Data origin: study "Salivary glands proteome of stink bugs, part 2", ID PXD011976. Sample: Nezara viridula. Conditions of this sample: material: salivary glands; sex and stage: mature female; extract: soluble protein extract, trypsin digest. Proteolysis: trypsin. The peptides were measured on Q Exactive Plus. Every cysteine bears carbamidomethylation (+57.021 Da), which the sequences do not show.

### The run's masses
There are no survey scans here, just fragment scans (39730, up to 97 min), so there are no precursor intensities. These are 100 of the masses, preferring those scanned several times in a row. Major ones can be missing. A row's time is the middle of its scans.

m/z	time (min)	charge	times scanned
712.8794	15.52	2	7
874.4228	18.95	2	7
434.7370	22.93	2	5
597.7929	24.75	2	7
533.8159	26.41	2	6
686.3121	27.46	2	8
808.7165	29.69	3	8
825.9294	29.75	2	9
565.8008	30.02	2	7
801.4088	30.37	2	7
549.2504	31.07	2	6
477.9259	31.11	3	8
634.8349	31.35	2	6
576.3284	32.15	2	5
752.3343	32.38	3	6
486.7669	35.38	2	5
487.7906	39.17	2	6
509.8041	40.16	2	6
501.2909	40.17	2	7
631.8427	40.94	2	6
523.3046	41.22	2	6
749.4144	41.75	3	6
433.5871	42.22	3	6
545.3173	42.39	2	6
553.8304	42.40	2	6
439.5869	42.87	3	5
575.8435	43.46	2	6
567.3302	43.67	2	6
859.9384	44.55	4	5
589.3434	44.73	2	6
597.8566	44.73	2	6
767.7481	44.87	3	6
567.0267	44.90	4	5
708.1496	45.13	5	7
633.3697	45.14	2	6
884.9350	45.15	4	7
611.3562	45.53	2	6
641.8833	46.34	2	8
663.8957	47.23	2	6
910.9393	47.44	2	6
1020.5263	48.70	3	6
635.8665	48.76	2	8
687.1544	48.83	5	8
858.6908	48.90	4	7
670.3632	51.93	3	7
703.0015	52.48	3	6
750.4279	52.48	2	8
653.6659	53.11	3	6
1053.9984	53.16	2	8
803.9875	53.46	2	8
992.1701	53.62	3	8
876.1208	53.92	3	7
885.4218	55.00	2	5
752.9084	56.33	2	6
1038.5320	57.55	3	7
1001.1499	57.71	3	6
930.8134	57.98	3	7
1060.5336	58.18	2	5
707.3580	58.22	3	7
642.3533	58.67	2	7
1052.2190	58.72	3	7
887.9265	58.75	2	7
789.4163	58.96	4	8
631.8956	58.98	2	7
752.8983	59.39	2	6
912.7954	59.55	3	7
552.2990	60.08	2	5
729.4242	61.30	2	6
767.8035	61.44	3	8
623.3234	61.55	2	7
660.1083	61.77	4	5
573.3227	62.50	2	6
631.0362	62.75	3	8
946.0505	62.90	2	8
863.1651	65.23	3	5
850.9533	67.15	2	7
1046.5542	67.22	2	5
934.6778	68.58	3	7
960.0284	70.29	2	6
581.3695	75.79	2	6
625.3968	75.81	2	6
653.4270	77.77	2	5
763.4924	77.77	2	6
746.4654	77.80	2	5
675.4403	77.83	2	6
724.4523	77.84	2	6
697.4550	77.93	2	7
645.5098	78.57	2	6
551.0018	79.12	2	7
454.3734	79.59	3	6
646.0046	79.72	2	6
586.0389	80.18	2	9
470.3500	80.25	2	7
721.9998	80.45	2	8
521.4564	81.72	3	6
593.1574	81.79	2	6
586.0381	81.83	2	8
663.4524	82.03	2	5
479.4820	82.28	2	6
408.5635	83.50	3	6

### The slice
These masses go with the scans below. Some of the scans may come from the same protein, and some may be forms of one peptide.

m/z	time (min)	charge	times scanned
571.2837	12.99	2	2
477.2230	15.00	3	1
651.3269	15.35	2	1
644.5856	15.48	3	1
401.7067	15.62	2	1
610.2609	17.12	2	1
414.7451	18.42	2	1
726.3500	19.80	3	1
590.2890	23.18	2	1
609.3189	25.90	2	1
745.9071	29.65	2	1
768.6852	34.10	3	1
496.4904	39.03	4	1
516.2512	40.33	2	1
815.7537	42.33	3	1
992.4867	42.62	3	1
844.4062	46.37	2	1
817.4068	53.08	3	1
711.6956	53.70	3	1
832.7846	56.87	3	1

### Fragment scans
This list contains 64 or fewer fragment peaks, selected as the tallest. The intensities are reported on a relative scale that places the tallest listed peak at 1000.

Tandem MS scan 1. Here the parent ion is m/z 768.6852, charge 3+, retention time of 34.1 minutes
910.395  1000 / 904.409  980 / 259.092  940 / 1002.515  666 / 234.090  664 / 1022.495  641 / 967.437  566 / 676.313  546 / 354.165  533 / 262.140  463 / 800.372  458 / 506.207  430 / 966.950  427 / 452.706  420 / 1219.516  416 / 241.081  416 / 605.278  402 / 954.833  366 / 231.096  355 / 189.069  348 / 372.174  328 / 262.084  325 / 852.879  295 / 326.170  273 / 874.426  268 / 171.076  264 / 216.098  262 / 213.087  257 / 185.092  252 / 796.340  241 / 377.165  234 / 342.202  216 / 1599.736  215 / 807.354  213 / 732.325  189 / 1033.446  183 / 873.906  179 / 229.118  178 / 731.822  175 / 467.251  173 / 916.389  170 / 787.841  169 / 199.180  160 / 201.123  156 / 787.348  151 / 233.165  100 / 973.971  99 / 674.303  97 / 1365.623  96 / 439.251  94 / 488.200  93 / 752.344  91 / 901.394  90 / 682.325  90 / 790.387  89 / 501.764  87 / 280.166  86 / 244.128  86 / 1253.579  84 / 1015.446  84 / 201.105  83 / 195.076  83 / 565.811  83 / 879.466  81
Labelled peaks: 262.140 y2, 377.165 y3, 506.207 y4, 605.278 y5, 676.313 y6, 807.354 y7, 904.409 y8, 452.706 y8++, 1033.446 y9, 1219.516 y11, 674.303 y12++, 731.822 y13++, 796.340 y14++, 852.879 y15++, 910.395 y16++, 966.950 y17++, 259.092 b2, 372.174 b3, 244.128 y2-H2O, 488.200 y4-H2O, 1015.446 y9-H2O, 787.348 y14-H2O++, 901.394 y16-H2O++, 241.081 b2-H2O, 354.165 b3-H2O, 467.251 b4-H2O, 1253.579 b11-H2O, 231.096 a2, 201.123 ID-CO internal, 229.118 ID internal, 342.202 IID internal, 732.325 y13++ isotope
Top candidate: EEIIDLEDKGEEPMAVEDDK
Certainty: firm
Runners-up: none found

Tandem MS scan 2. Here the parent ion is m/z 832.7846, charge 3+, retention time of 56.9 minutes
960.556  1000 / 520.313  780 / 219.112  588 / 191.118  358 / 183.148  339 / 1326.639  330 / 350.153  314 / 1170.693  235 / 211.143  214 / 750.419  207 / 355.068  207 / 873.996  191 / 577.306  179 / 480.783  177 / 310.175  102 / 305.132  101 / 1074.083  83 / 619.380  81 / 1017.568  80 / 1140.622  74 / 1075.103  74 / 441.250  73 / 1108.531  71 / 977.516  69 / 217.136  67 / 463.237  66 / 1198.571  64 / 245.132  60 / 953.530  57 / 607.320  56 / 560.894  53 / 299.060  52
Labelled peaks: 310.175 y2, 520.313 y4, 619.380 y5, 750.419 y6, 960.556 y8, 480.783 y8++, 1170.693 y10, 873.996 y15++, 1017.568 y18++, 219.112 b2, 350.153 b3, 463.237 b4, 1326.639 b12, 191.118 a2, 183.148 PL-CO internal, 211.143 PL internal, 217.136 ML-CO internal, 245.132 ML internal, 441.250 PIMV internal, 577.306 PHLTQ internal
Top candidate: AFMLESAPHLTQPLPIMVPIYK
Certainty: firm
Runners-up: none found

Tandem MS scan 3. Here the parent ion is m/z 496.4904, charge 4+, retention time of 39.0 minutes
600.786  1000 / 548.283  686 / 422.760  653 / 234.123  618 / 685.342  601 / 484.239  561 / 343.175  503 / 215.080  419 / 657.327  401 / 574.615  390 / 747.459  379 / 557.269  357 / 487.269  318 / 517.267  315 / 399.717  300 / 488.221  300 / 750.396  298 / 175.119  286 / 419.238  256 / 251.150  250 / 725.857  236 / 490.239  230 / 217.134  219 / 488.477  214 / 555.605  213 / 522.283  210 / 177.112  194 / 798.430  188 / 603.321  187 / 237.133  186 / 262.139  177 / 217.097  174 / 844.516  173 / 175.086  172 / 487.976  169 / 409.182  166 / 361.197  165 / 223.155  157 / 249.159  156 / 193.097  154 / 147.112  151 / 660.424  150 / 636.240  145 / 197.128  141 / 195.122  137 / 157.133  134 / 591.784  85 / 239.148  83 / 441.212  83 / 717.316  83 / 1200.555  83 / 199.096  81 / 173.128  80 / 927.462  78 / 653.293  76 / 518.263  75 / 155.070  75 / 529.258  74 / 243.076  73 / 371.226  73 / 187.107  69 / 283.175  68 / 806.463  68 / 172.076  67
Labelled peaks: 175.119 y1, 419.238 y3, 548.283 y4, 685.342 y5, 343.175 y5++, 798.430 y6, 399.717 y6++, 927.462 y7, 557.269 y9++, 1200.555 y10, 600.786 y10++, 657.327 y11++, 725.857 y12++, 484.239 y12+++, 517.267 y13+++, 555.605 y14+++, 574.615 y15+++, 591.784 y10-H2O++, 234.123 a2, 223.155 HI-CO internal, 237.133 VH internal, 251.150 HI internal, 409.182 GDVH internal
Top candidate: NFGDVHISGEELHEMLR
Certainty: firm
Runners-up: none found

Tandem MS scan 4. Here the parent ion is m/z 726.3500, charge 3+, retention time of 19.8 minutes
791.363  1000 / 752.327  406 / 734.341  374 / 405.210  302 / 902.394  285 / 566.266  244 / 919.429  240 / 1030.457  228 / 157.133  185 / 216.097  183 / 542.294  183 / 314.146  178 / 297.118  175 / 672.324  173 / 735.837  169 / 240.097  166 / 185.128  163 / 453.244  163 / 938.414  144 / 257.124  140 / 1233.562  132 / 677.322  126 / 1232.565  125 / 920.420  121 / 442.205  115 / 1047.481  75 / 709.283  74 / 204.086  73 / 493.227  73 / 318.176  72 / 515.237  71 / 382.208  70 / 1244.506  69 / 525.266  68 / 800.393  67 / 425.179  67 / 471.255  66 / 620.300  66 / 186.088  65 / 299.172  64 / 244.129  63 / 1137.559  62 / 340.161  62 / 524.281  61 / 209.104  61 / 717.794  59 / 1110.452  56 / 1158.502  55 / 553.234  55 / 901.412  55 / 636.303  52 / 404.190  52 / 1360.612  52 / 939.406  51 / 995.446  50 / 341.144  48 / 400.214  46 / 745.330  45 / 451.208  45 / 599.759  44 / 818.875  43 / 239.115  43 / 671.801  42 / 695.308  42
Labelled peaks: 318.176 y3, 405.210 y4, 620.300 y6, 677.322 y7, 734.341 y8, 791.363 y9, 919.429 y10, 1047.481 y11, 1232.565 y13, 1360.612 y14, 185.128 b2, 299.172 b3, 400.214 b4, 471.255 b5, 542.294 b6, 244.129 y2-NH3, 901.412 y10-H2O, 902.394 y10-NH3, 451.208 y10-H2O++, 1030.457 y11-NH3, 515.237 y11-H2O++, 1158.502 y12-NH3, 671.801 y14-H2O++, 735.837 y15-H2O++, 382.208 b4-H2O, 453.244 b5-H2O, 524.281 b6-H2O, 525.266 b6-NH3, 800.393 b8-NH3, 157.133 a2, 186.088 QG internal, 216.097 NT internal, 257.124 QQ internal, 314.146 QQG internal, 404.190 FQQ internal, 442.205 QQGQ internal, 1233.562 y13 isotope
Top candidate: ALNTAAFQQGQQQGGGSQSGNK
Certainty: firm
Runners-up: none found

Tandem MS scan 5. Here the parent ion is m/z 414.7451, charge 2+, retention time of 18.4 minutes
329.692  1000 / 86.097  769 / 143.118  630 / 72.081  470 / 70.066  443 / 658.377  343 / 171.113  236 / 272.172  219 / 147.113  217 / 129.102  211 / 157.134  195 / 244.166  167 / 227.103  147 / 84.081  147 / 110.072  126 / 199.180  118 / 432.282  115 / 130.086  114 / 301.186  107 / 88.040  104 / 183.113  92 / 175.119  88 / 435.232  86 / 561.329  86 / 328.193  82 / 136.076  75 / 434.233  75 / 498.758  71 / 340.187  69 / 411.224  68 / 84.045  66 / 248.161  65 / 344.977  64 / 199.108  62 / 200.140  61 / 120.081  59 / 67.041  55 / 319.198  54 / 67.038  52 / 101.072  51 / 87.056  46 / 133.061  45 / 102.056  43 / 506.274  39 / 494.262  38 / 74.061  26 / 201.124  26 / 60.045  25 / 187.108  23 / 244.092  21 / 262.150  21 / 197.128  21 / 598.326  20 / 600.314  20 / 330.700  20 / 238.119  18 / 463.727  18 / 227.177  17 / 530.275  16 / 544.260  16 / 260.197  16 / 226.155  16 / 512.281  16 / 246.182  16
Labelled peaks: 147.113 y1, 248.161 y2, 319.198 y3, 432.282 y4, 561.329 y5, 658.377 y6, 329.692 y6++, 171.113 b2, 129.102 y1-H2O, 130.086 y1-NH3, 301.186 y3-H2O, 143.118 a2, 197.128 VP internal, 199.108 PE-CO internal, 227.103 PE internal, 340.187 PEL internal, 411.224 PELA internal, 70.066 Imm-P, 72.081 Imm-V, 74.061 Imm-T, 84.045 Imm-E-H2O, 84.081 Imm-K-NH3, 86.097 Imm-L/I, 102.056 Imm-E
Top candidate: AVPELATK
Certainty: firm
Runners-up: none found

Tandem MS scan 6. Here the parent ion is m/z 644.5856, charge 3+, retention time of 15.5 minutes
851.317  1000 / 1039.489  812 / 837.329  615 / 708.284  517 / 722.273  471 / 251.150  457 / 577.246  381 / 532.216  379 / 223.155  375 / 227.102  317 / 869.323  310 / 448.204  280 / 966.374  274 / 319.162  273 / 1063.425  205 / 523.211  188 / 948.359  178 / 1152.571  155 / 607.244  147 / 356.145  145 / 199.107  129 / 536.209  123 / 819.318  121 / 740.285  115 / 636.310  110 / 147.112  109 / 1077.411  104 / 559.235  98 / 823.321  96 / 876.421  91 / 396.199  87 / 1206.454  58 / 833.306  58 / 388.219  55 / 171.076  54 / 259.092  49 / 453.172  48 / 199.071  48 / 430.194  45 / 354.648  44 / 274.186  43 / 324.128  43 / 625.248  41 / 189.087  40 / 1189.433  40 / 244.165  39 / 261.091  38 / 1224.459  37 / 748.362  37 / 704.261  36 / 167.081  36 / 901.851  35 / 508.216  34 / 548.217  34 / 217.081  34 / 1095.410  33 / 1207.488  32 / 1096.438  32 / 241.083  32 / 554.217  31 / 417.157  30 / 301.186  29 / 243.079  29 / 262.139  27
Labelled peaks: 147.112 y1, 262.139 y2, 319.162 y3, 448.204 y4, 577.246 y5, 708.284 y6, 354.648 y6++, 837.329 y7, 1063.425 y9, 532.216 y9++, 901.851 y16++, 217.081 b2, 417.157 b4, 554.217 b5, 625.248 b6, 740.285 b7, 869.323 b8, 966.374 b9, 1095.410 b10, 548.217 b10++, 1224.459 b11, 430.194 y4-H2O, 559.235 y5-H2O, 819.318 y7-H2O, 523.211 y9-H2O++, 199.071 b2-H2O, 536.209 b5-H2O, 607.244 b6-H2O, 722.273 b7-H2O, 851.317 b8-H2O, 948.359 b9-H2O, 1077.411 b10-H2O, 1206.454 b11-H2O, 189.087 a2, 199.107 EP-CO internal, 227.102 EP internal, 241.083 EE-H2O internal, 243.079 EM-H2O internal, 259.092 EE internal, 261.091 EM internal, 324.128 HAD internal, 356.145 EPE internal, 453.172 HADE internal
Top candidate: ESEAHADEPEEMEEGDK
Certainty: firm
Runners-up: none found
Probably mixed in: HLYQQTMSGPK (2+, m/z 645.32): 244.165 y2, 251.150 b2, 301.186 y3, 388.219 y4, 748.362 y7, 876.421 y8, 1039.489 y9, 1152.571 y10

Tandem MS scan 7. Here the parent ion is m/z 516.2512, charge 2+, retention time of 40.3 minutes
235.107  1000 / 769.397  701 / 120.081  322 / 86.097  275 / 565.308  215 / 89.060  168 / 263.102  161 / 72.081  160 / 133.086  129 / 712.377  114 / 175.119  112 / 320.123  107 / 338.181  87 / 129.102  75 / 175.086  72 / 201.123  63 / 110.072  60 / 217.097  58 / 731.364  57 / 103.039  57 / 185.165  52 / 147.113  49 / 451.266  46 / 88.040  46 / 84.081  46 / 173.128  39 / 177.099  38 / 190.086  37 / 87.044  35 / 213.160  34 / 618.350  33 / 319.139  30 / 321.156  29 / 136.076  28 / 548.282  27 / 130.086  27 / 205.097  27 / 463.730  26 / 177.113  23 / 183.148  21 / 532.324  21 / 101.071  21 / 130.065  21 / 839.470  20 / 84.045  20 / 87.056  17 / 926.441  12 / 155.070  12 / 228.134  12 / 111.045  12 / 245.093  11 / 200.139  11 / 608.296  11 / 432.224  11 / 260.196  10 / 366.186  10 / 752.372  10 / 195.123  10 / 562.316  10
Labelled peaks: 175.119 y1, 338.181 y2, 451.266 y3, 565.308 y4, 712.377 y5, 769.397 y6, 263.102 b2, 320.123 b3, 321.156 y2-NH3, 548.282 y4-NH3, 752.372 y6-NH3, 245.093 b2-H2O, 88.040 a1, 235.107 a2, 200.139 NI-CO internal, 205.097 FG internal, 228.134 NI internal, 319.139 GFN internal, 432.224 GFNI internal, 86.097 Imm-L/I, 87.056 Imm-N, 120.081 Imm-F, 136.076 Imm-Y
Top candidate: DFGFNIYR
Certainty: firm
Runners-up: none found

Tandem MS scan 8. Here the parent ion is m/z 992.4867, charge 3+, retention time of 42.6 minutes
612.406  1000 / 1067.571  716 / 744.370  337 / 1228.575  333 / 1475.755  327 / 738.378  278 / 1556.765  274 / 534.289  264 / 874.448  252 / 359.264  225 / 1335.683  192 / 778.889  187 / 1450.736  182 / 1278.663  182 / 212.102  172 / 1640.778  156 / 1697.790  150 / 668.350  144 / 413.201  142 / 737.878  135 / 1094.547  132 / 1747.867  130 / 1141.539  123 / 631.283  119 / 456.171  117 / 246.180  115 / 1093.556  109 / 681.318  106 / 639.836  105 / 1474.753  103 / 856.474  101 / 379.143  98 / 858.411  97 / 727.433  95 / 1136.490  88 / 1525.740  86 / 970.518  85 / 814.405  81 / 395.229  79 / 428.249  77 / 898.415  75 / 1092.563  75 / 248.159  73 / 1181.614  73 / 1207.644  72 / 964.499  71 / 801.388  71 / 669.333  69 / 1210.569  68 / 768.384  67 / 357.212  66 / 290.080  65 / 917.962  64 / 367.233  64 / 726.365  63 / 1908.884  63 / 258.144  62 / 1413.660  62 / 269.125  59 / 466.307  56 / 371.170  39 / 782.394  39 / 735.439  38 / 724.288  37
Labelled peaks: 246.180 y2, 359.264 y3, 612.406 y6, 727.433 y7, 856.474 y8, 970.518 y9, 1067.571 y10, 534.289 y10++, 1181.614 y11, 1278.663 y12, 639.836 y12++, 1335.683 y13, 668.350 y13++, 1747.867 y17, 874.448 y17++, 917.962 y18++, 631.283 b6, 744.370 b7, 801.388 b8, 858.411 b9, 1141.539 b11, 1228.575 b12, 1525.740 b15, 1640.778 b16, 1697.790 b17, 1908.884 b19, 726.365 b7-H2O, 1210.569 b12-H2O, 212.102 PN internal, 258.144 KE internal, 269.125 GPN internal, 367.233 PGVL internal, 371.170 PWS internal, 413.201 PSLD internal, 456.171 PNED internal
Top candidate: GKENMAIGGPWSPSLDGPNPNEDPGVLVK
Certainty: firm
Runners-up: none found

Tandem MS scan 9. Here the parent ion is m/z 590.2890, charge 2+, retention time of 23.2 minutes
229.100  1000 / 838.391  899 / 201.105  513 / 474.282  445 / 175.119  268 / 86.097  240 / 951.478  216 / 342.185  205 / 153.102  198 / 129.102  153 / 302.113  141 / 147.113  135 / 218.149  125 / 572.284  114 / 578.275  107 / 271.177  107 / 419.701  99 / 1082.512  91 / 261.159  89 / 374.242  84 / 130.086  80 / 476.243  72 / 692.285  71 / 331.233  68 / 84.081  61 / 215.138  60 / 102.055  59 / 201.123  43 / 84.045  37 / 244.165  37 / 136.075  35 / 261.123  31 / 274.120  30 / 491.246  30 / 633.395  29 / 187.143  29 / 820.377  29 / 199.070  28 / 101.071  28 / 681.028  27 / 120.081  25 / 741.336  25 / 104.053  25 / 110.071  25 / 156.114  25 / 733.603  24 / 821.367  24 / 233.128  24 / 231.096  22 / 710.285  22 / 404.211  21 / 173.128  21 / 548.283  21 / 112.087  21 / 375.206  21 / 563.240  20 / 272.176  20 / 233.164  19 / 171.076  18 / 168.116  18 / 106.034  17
Labelled peaks: 147.113 y1, 404.211 y3, 491.246 y4, 578.275 y5, 741.336 y6, 838.391 y7, 419.701 y7++, 951.478 y8, 476.243 y8++, 1082.512 y9, 229.100 b2, 342.185 b3, 129.102 y1-H2O, 130.086 y1-NH3, 820.377 y7-H2O, 821.367 y7-NH3, 201.105 a2, 233.128 PY-CO internal, 261.123 PY internal, 692.285 PYSSQE internal, 84.045 Imm-E-H2O, 84.081 Imm-K-NH3, 86.097 Imm-L/I, 101.071 Imm-Q, 102.055 Imm-E, 104.053 Imm-M, 136.075 Imm-Y
Top candidate: PMLPYSSQEK
Certainty: firm
Runners-up: none found

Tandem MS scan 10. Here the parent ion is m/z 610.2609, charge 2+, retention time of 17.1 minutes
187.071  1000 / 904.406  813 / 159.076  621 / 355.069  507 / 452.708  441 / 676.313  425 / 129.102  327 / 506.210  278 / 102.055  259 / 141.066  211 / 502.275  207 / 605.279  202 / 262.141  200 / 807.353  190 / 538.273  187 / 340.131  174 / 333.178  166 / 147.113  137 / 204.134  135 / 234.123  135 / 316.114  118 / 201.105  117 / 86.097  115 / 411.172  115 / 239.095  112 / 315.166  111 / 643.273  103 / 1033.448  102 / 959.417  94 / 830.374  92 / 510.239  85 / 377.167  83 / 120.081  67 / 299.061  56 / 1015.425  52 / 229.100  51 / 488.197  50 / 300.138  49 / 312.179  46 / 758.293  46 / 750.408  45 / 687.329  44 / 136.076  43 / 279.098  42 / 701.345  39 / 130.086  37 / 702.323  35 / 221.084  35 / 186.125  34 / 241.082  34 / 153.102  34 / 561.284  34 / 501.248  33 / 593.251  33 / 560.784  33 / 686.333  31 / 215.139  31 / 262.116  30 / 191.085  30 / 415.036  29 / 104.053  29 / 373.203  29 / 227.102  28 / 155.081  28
Compared with scan 1, this peptide measures about 1084.53 Da lighter. Recurring here: that scan's y3, y4, y5, y6, y7, y8, y8++ and y9.
Labelled peaks: 147.113 y1, 262.141 y2, 377.167 y3, 506.210 y4, 605.279 y5, 676.313 y6, 807.353 y7, 904.406 y8, 452.708 y8++, 1033.448 y9, 187.071 b2, 316.114 b3, 129.102 y1-H2O, 130.086 y1-NH3, 488.197 y4-H2O, 159.076 a2, 201.105 PM-CO internal, 227.102 EP internal, 229.100 PM internal, 300.138 PMA internal, 643.273 PMAVED internal, 102.055 Imm-E, 104.053 Imm-M
Top candidate: GEEPMAVEDDK
Certainty: firm
Runners-up: none found

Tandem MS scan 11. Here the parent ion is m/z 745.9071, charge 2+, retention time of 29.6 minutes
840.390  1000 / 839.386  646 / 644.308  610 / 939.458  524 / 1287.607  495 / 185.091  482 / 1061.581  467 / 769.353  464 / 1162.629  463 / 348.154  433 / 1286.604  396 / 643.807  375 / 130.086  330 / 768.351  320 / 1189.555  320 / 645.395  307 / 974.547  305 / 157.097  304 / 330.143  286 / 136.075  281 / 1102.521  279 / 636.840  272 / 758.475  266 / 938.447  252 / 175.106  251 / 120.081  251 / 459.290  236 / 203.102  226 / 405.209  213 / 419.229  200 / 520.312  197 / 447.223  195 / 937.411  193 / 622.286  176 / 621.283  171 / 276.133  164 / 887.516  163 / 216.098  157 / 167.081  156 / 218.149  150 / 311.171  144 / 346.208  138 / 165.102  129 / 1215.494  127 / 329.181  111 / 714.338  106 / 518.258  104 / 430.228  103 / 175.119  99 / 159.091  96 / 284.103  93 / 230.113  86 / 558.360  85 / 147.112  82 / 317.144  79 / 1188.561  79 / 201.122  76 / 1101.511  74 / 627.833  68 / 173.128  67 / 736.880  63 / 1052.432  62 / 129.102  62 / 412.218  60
Labelled peaks: 147.112 y1, 218.149 y2, 346.208 y3, 459.290 y4, 558.360 y5, 645.395 y6, 758.475 y7, 887.516 y8, 974.547 y9, 1061.581 y10, 1162.629 y11, 201.122 b2, 329.181 b3, 430.228 b4, 129.102 y1-H2O, 130.086 y1-NH3, 636.840 y12-H2O++, 311.171 b3-H2O, 412.218 b4-H2O, 173.128 a2, 317.144 SQT internal
Top candidate: LSQTSSELSVLQAK
Certainty: firm
Runners-up: none found

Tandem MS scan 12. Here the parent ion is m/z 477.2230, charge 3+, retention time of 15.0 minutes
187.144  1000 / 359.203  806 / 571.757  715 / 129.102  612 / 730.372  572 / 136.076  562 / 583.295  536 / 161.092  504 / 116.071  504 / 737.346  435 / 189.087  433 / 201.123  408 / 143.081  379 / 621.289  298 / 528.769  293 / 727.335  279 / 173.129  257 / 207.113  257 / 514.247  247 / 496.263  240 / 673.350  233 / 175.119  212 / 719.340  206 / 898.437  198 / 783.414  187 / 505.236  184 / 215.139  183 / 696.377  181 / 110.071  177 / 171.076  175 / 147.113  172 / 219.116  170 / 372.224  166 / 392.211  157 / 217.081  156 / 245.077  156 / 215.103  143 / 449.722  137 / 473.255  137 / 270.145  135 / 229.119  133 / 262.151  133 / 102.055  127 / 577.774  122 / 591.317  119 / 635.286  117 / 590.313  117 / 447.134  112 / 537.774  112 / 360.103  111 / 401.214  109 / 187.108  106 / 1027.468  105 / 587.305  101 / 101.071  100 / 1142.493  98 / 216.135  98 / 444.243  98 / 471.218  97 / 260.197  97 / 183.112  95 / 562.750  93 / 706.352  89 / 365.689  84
Labelled peaks: 175.119 y1, 262.151 y2, 359.203 y3, 496.263 y4, 583.295 y5, 696.377 y6, 783.414 y7, 392.211 y7++, 898.437 y8, 449.722 y8++, 514.247 y9++, 571.757 y10++, 621.289 y11++, 189.087 b2, 505.236 y9-H2O++, 562.750 y10-H2O++, 171.076 b2-H2O, 270.145 b3-H2O, 161.092 a2, 471.218 precursor-H2O+++, 360.103 DED internal, 447.134 DEDS internal, 102.055 Imm-E, 110.071 Imm-H
Top candidate: STVDEDSLSHPSR
Certainty: firm
Runners-up: none found

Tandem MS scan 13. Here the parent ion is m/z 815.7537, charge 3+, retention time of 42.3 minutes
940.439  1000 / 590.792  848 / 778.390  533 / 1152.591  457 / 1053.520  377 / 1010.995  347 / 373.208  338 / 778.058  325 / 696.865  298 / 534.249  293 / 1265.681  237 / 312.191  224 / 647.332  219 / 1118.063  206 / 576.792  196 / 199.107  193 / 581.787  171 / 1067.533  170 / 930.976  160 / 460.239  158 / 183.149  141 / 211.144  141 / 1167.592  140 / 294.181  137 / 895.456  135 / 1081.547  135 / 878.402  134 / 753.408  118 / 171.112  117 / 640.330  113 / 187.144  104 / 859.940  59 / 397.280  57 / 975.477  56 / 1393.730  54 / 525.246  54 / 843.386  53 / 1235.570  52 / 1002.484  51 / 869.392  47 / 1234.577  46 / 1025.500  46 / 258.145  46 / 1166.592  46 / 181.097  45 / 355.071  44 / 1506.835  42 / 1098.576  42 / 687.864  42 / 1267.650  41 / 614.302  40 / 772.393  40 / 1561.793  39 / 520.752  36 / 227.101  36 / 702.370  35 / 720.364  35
Labelled peaks: 373.208 y3, 460.239 y4, 843.386 y7, 940.439 y8, 1053.520 y9, 1152.591 y10, 1265.681 y11, 859.940 y16++, 895.456 y17++, 930.976 y18++, 1010.995 y19++, 1067.533 y20++, 1118.063 y21++, 1166.592 y22++, 778.058 y22+++, 211.144 b2, 312.191 b3, 590.792 b12++, 647.332 b13++, 696.865 b14++, 753.408 b15++, 258.145 y2-H2O, 772.393 y14-NH3++, 1002.484 y19-NH3++, 294.181 b3-H2O, 1025.500 b11-H2O, 581.787 b12-H2O++, 687.864 b14-H2O++, 183.149 a2, 171.112 PT-CO internal, 181.097 PT-H2O internal, 199.107 PT internal, 227.101 PE internal, 778.390 y22+++ isotope
Top candidate: IPTICAASAGTHIVLPGYYSPEK
Certainty: firm
Runners-up: none found

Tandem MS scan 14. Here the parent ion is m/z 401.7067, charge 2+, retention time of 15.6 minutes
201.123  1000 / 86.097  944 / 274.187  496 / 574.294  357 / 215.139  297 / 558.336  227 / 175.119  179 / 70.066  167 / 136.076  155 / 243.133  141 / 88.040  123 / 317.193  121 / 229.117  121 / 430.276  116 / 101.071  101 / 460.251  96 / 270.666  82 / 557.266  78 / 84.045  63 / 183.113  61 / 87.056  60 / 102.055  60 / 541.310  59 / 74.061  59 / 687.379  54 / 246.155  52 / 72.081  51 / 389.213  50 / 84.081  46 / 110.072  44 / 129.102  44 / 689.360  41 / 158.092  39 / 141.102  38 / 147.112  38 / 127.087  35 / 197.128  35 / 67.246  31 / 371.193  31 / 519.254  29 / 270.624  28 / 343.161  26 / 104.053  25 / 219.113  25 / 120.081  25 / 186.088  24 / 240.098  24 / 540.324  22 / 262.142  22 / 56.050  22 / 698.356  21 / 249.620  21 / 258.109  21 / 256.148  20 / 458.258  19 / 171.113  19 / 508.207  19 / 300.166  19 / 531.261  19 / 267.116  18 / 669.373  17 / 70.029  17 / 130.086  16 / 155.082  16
Labelled peaks: 175.119 y1, 274.187 y2, 389.213 y3, 460.251 y4, 574.294 y5, 687.379 y6, 229.117 b2, 343.161 b3, 158.092 y1-NH3, 557.266 y5-NH3, 669.373 y6-H2O, 88.040 a1, 201.123 a2, 186.088 NA internal, 72.081 Imm-V, 86.097 Imm-L/I, 87.056 Imm-N
Top candidate: DLNADVR
Certainty: firm
Runners-up: none found
Probably mixed in: LEQLAAR (2+, m/z 400.74): 243.133 b2, 246.155 y2, 317.193 y3, 371.193 b3, 430.276 y4, 558.336 y5

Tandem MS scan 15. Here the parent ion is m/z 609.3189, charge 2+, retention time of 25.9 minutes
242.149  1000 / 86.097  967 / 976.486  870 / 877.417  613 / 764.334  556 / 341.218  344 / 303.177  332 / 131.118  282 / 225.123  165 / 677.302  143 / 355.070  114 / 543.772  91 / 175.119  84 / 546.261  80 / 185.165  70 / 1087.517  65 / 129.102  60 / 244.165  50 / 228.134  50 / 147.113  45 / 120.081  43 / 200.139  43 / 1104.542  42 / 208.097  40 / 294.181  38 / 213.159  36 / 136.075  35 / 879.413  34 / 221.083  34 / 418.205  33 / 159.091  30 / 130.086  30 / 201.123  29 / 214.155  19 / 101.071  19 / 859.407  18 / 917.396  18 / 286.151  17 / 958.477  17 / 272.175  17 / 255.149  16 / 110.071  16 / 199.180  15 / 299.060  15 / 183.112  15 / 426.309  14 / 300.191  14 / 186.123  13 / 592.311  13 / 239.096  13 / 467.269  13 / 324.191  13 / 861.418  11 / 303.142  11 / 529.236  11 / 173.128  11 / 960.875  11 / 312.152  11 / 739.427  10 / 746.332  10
Labelled peaks: 175.119 y1, 303.177 y2, 418.205 y3, 546.261 y4, 677.302 y5, 764.334 y6, 877.417 y7, 976.486 y8, 1104.542 y9, 242.149 b2, 341.218 b3, 286.151 y2-NH3, 529.236 y4-NH3, 859.407 y7-H2O, 958.477 y8-H2O, 1087.517 y9-NH3, 543.772 y9-H2O++, 225.123 b2-NH3, 324.191 b3-NH3, 214.155 a2, 173.128 LS-CO internal, 183.112 LS-H2O internal, 185.165 VL-CO internal, 200.139 QV-CO internal, 201.123 LS internal, 213.159 VL internal, 228.134 QV internal, 300.191 VLS internal, 86.097 Imm-L/I, 101.071 Imm-Q
Top candidate: IQVLSMQDQR
Certainty: firm
Runners-up: none found

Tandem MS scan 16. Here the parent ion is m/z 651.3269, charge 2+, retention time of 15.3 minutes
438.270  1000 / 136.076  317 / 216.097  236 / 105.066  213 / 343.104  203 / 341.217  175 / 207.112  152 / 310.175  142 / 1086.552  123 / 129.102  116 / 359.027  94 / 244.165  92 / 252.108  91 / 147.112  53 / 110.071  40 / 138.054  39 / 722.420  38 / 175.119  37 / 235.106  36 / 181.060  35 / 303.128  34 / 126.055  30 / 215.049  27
Labelled peaks: 147.112 y1, 244.165 y2, 341.217 y3, 438.270 y4, 722.420 y7, 1086.552 y10, 216.097 b2, 303.128 b3, 129.102 y1-H2O, 136.076 Imm-Y
Top candidate: SQSNYNAVPPPK
Certainty: firm
Runners-up: none found

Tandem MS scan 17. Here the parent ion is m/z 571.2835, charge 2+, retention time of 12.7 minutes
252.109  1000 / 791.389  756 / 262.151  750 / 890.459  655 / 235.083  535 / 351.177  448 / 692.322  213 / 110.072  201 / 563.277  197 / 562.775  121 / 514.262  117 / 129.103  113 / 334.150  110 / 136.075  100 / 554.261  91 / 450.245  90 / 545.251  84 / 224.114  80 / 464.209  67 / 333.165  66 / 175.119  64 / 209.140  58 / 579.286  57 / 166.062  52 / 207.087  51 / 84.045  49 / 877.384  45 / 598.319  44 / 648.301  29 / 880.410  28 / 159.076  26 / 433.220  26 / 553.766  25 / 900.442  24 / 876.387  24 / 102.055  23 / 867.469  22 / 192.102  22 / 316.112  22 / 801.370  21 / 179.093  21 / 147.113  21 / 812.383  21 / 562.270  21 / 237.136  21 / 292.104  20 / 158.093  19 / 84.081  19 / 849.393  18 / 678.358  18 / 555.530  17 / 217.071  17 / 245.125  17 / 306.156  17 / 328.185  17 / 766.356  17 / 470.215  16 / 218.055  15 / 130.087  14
Labelled peaks: 175.119 y1, 262.151 y2, 464.209 y4, 563.277 y5, 692.322 y6, 791.389 y7, 890.459 y8, 514.262 y9++, 252.109 b2, 351.177 b3, 450.245 b4, 579.286 b5, 678.358 b6, 880.410 b8, 158.093 y1-NH3, 245.125 y2-NH3, 235.083 b2-NH3, 333.165 b3-H2O, 334.150 b3-NH3, 433.220 b4-NH3, 224.114 a2, 562.775 precursor-NH3++, 209.140 HV-CO internal, 237.136 HV internal, 328.185 VVE internal, 84.045 Imm-E-H2O, 102.055 Imm-E, 110.072 Imm-H
Top candidate: NHVVEVSDSR
Certainty: firm
Runners-up: none found

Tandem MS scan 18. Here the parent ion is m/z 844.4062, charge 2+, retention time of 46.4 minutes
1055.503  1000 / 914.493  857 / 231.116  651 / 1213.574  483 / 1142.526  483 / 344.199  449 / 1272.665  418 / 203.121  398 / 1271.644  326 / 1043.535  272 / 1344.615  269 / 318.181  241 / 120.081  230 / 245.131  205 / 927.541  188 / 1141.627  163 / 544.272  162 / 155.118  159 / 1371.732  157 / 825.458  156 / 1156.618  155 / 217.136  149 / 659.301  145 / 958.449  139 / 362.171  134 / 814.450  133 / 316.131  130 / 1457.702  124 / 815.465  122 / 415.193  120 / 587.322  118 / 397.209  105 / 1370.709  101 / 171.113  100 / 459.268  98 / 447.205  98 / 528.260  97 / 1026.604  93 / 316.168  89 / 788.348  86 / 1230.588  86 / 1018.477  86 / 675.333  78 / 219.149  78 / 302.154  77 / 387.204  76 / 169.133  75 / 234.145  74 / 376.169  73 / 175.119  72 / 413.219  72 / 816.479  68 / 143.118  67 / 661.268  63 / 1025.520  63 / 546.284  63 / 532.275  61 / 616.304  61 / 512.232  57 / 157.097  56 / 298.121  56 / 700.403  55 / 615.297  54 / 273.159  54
Labelled peaks: 234.145 y2, 397.209 y3, 544.272 y4, 659.301 y5, 788.348 y6, 958.449 y8, 1055.503 y9, 528.260 y9++, 1142.526 y10, 1213.574 y11, 1344.615 y12, 1457.702 y13, 231.116 b2, 344.199 b3, 546.284 b5, 615.297 b6-H2O, 203.121 a2, 143.118 GL-CO internal, 171.113 GL internal, 217.136 ML-CO internal, 245.131 ML internal, 316.168 LMA internal, 376.169 MLM internal, 512.232 PGLED internal, 120.081 Imm-F
Top candidate: VMLMASPGLEDFYSK
Certainty: firm
Runners-up: none found

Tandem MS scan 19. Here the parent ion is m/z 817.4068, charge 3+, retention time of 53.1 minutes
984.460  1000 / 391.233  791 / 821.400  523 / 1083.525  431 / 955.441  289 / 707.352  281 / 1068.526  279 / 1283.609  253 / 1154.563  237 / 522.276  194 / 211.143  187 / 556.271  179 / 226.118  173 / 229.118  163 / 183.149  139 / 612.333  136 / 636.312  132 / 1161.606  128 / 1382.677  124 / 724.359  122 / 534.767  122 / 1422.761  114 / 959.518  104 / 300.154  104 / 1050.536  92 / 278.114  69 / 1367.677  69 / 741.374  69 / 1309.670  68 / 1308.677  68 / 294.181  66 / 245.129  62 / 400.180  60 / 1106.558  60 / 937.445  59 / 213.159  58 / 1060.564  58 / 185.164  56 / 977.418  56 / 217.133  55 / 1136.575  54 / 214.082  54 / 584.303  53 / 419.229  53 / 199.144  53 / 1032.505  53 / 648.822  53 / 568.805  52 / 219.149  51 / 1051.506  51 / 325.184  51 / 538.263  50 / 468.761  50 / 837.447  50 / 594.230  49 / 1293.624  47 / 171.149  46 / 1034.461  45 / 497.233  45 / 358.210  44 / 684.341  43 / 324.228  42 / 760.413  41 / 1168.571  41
Labelled peaks: 294.181 y2, 391.233 y3, 522.276 y4, 636.312 y5, 707.352 y6, 821.400 y7, 984.460 y8, 1083.525 y9, 1154.563 y10, 1283.609 y11, 1382.677 y12, 556.271 b6, 955.441 b10, 1068.526 b11, 1367.677 b14, 214.082 b3-H2O, 538.263 b6-H2O, 937.445 b10-H2O, 1051.506 b11-NH3, 185.164 VL-CO internal, 213.159 VL internal, 217.133 PF-CO internal, 226.118 PQ internal, 229.118 VE internal, 245.129 PF internal, 278.114 YN internal, 300.154 VEA internal, 325.184 PQV internal, 400.180 SSPQ internal, 497.233 PQVGD internal
Top candidate: GSSPQVGDQVLVEAVYNANMPFK
Certainty: firm
Runners-up: none found

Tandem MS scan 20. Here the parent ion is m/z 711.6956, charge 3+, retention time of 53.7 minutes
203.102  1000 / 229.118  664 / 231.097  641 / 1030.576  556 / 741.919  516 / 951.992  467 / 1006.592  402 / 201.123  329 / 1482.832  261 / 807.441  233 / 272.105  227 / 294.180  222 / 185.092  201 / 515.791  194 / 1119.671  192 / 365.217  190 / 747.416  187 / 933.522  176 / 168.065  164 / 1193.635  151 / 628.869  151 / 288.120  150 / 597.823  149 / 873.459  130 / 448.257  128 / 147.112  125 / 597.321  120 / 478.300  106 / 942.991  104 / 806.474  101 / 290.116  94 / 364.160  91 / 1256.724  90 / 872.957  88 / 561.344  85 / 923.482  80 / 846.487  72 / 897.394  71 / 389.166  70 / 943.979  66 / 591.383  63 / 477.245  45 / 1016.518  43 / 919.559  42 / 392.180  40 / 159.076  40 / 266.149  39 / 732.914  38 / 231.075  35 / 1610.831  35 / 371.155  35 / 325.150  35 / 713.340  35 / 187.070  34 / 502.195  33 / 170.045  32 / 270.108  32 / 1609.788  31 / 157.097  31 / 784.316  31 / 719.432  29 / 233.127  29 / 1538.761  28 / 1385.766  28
Labelled peaks: 147.112 y1, 294.180 y2, 365.217 y3, 478.300 y4, 591.383 y5, 806.474 y7, 919.559 y8, 1006.592 y9, 1119.671 y10, 1256.724 y11, 628.869 y11++, 1385.766 y12, 1482.832 y13, 741.919 y13++, 807.441 y14++, 872.957 y15++, 923.482 y16++, 951.992 y17++, 1016.518 y18++, 231.097 b2, 288.120 b3, 389.166 b4, 732.914 y13-H2O++, 942.991 y17-H2O++, 270.108 b3-H2O, 371.155 b4-H2O, 502.195 b5-H2O, 203.102 a2, 159.076 GT internal, 187.070 EG internal, 201.123 LS internal, 272.105 GTM-H2O internal, 290.116 GTM internal, 364.160 PEH internal, 477.245 PEHL internal, 873.459 y15++ isotope
Top candidate: TEGTMMPEHLSLSQLLAFK
Certainty: firm
Runners-up: none found

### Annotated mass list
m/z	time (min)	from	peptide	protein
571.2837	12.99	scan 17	NHVVEVSDSR	Glycerol-3-phosphate dehydrogenase (A0A9P0DX36)
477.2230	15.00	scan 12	STVDEDSLSHPSR	SAP domain-containing protein (A0A9P0HPL0)
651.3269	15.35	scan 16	SQSNYNAVPPPK	SAP domain-containing protein (A0A9P0HPL0)
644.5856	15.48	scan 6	ESEAHADEPEEMEEGDK	SAP domain-containing protein (A0A9P0HPL0)
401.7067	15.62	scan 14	DLNADVR	SAP domain-containing protein (A0A9P0HPL0)
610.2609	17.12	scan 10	GEEPMAVEDDK	SAP domain-containing protein (A0A9P0HPL0)
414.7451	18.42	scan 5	AVPELATK	Glycerol-3-phosphate dehydrogenase (A0A9P0DX36)
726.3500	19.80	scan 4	ALNTAAFQQGQQQGGGSQSGNK	SAP domain-containing protein (A0A9P0HPL0)
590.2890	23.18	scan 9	PMLPYSSQEK	SAP domain-containing protein (A0A9P0HPL0)
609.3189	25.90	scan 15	IQVLSMQDQR	SAP domain-containing protein (A0A9P0HPL0)
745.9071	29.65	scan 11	LSQTSSELSVLQAK	SAP domain-containing protein (A0A9P0HPL0)
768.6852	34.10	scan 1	EEIIDLEDKGEEPMAVEDDK	SAP domain-containing protein (A0A9P0HPL0)
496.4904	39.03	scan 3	NFGDVHISGEELHEMLR	Glycerol-3-phosphate dehydrogenase (A0A9P0DX36)
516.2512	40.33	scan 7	DFGFNIYR	SAP domain-containing protein (A0A9P0HPL0)
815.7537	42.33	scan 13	IPTICAASAGTHIVLPGYYSPEK	Glycerol-3-phosphate dehydrogenase (A0A9P0DX36)
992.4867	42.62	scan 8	GKENMAIGGPWSPSLDGPNPNEDPGVLVK	SAP domain-containing protein (A0A9P0HPL0)
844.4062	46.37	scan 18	VMLMASPGLEDFYSK	SAP domain-containing protein (A0A9P0HPL0)
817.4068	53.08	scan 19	GSSPQVGDQVLVEAVYNANMPFK	SAP domain-containing protein (A0A9P0HPL0)
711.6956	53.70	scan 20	TEGTMMPEHLSLSQLLAFK	SAP domain-containing protein (A0A9P0HPL0)
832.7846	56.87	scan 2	AFMLESAPHLTQPLPIMVPIYK	Glycerol-3-phosphate dehydrogenase (A0A9P0DX36)

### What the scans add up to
- Scans 1, 4, 6, 7, 8, 9, 10, 11, 12, 14, 15, 16, 18, 19 and 20: 15 peptides of SAP domain-containing protein (NEZAVI_LOCUS13907, A0A9P0HPL0). These scans cover residues 11-32, 65-87, 93-102, 110-121, 288-302, 315-327, 337-365, 645-652, 735-751, 841-869, 941-947, 953-966 and 998-1017 of its 1017 residues.
- Scans 2, 3, 5, 13 and 17: 5 peptides of Glycerol-3-phosphate dehydrogenase (NEZAVI_LOCUS49, A0A9P0DX36). These scans cover residues 143-164, 326-348, 440-449, 475-482 and 677-693 of its 753 residues.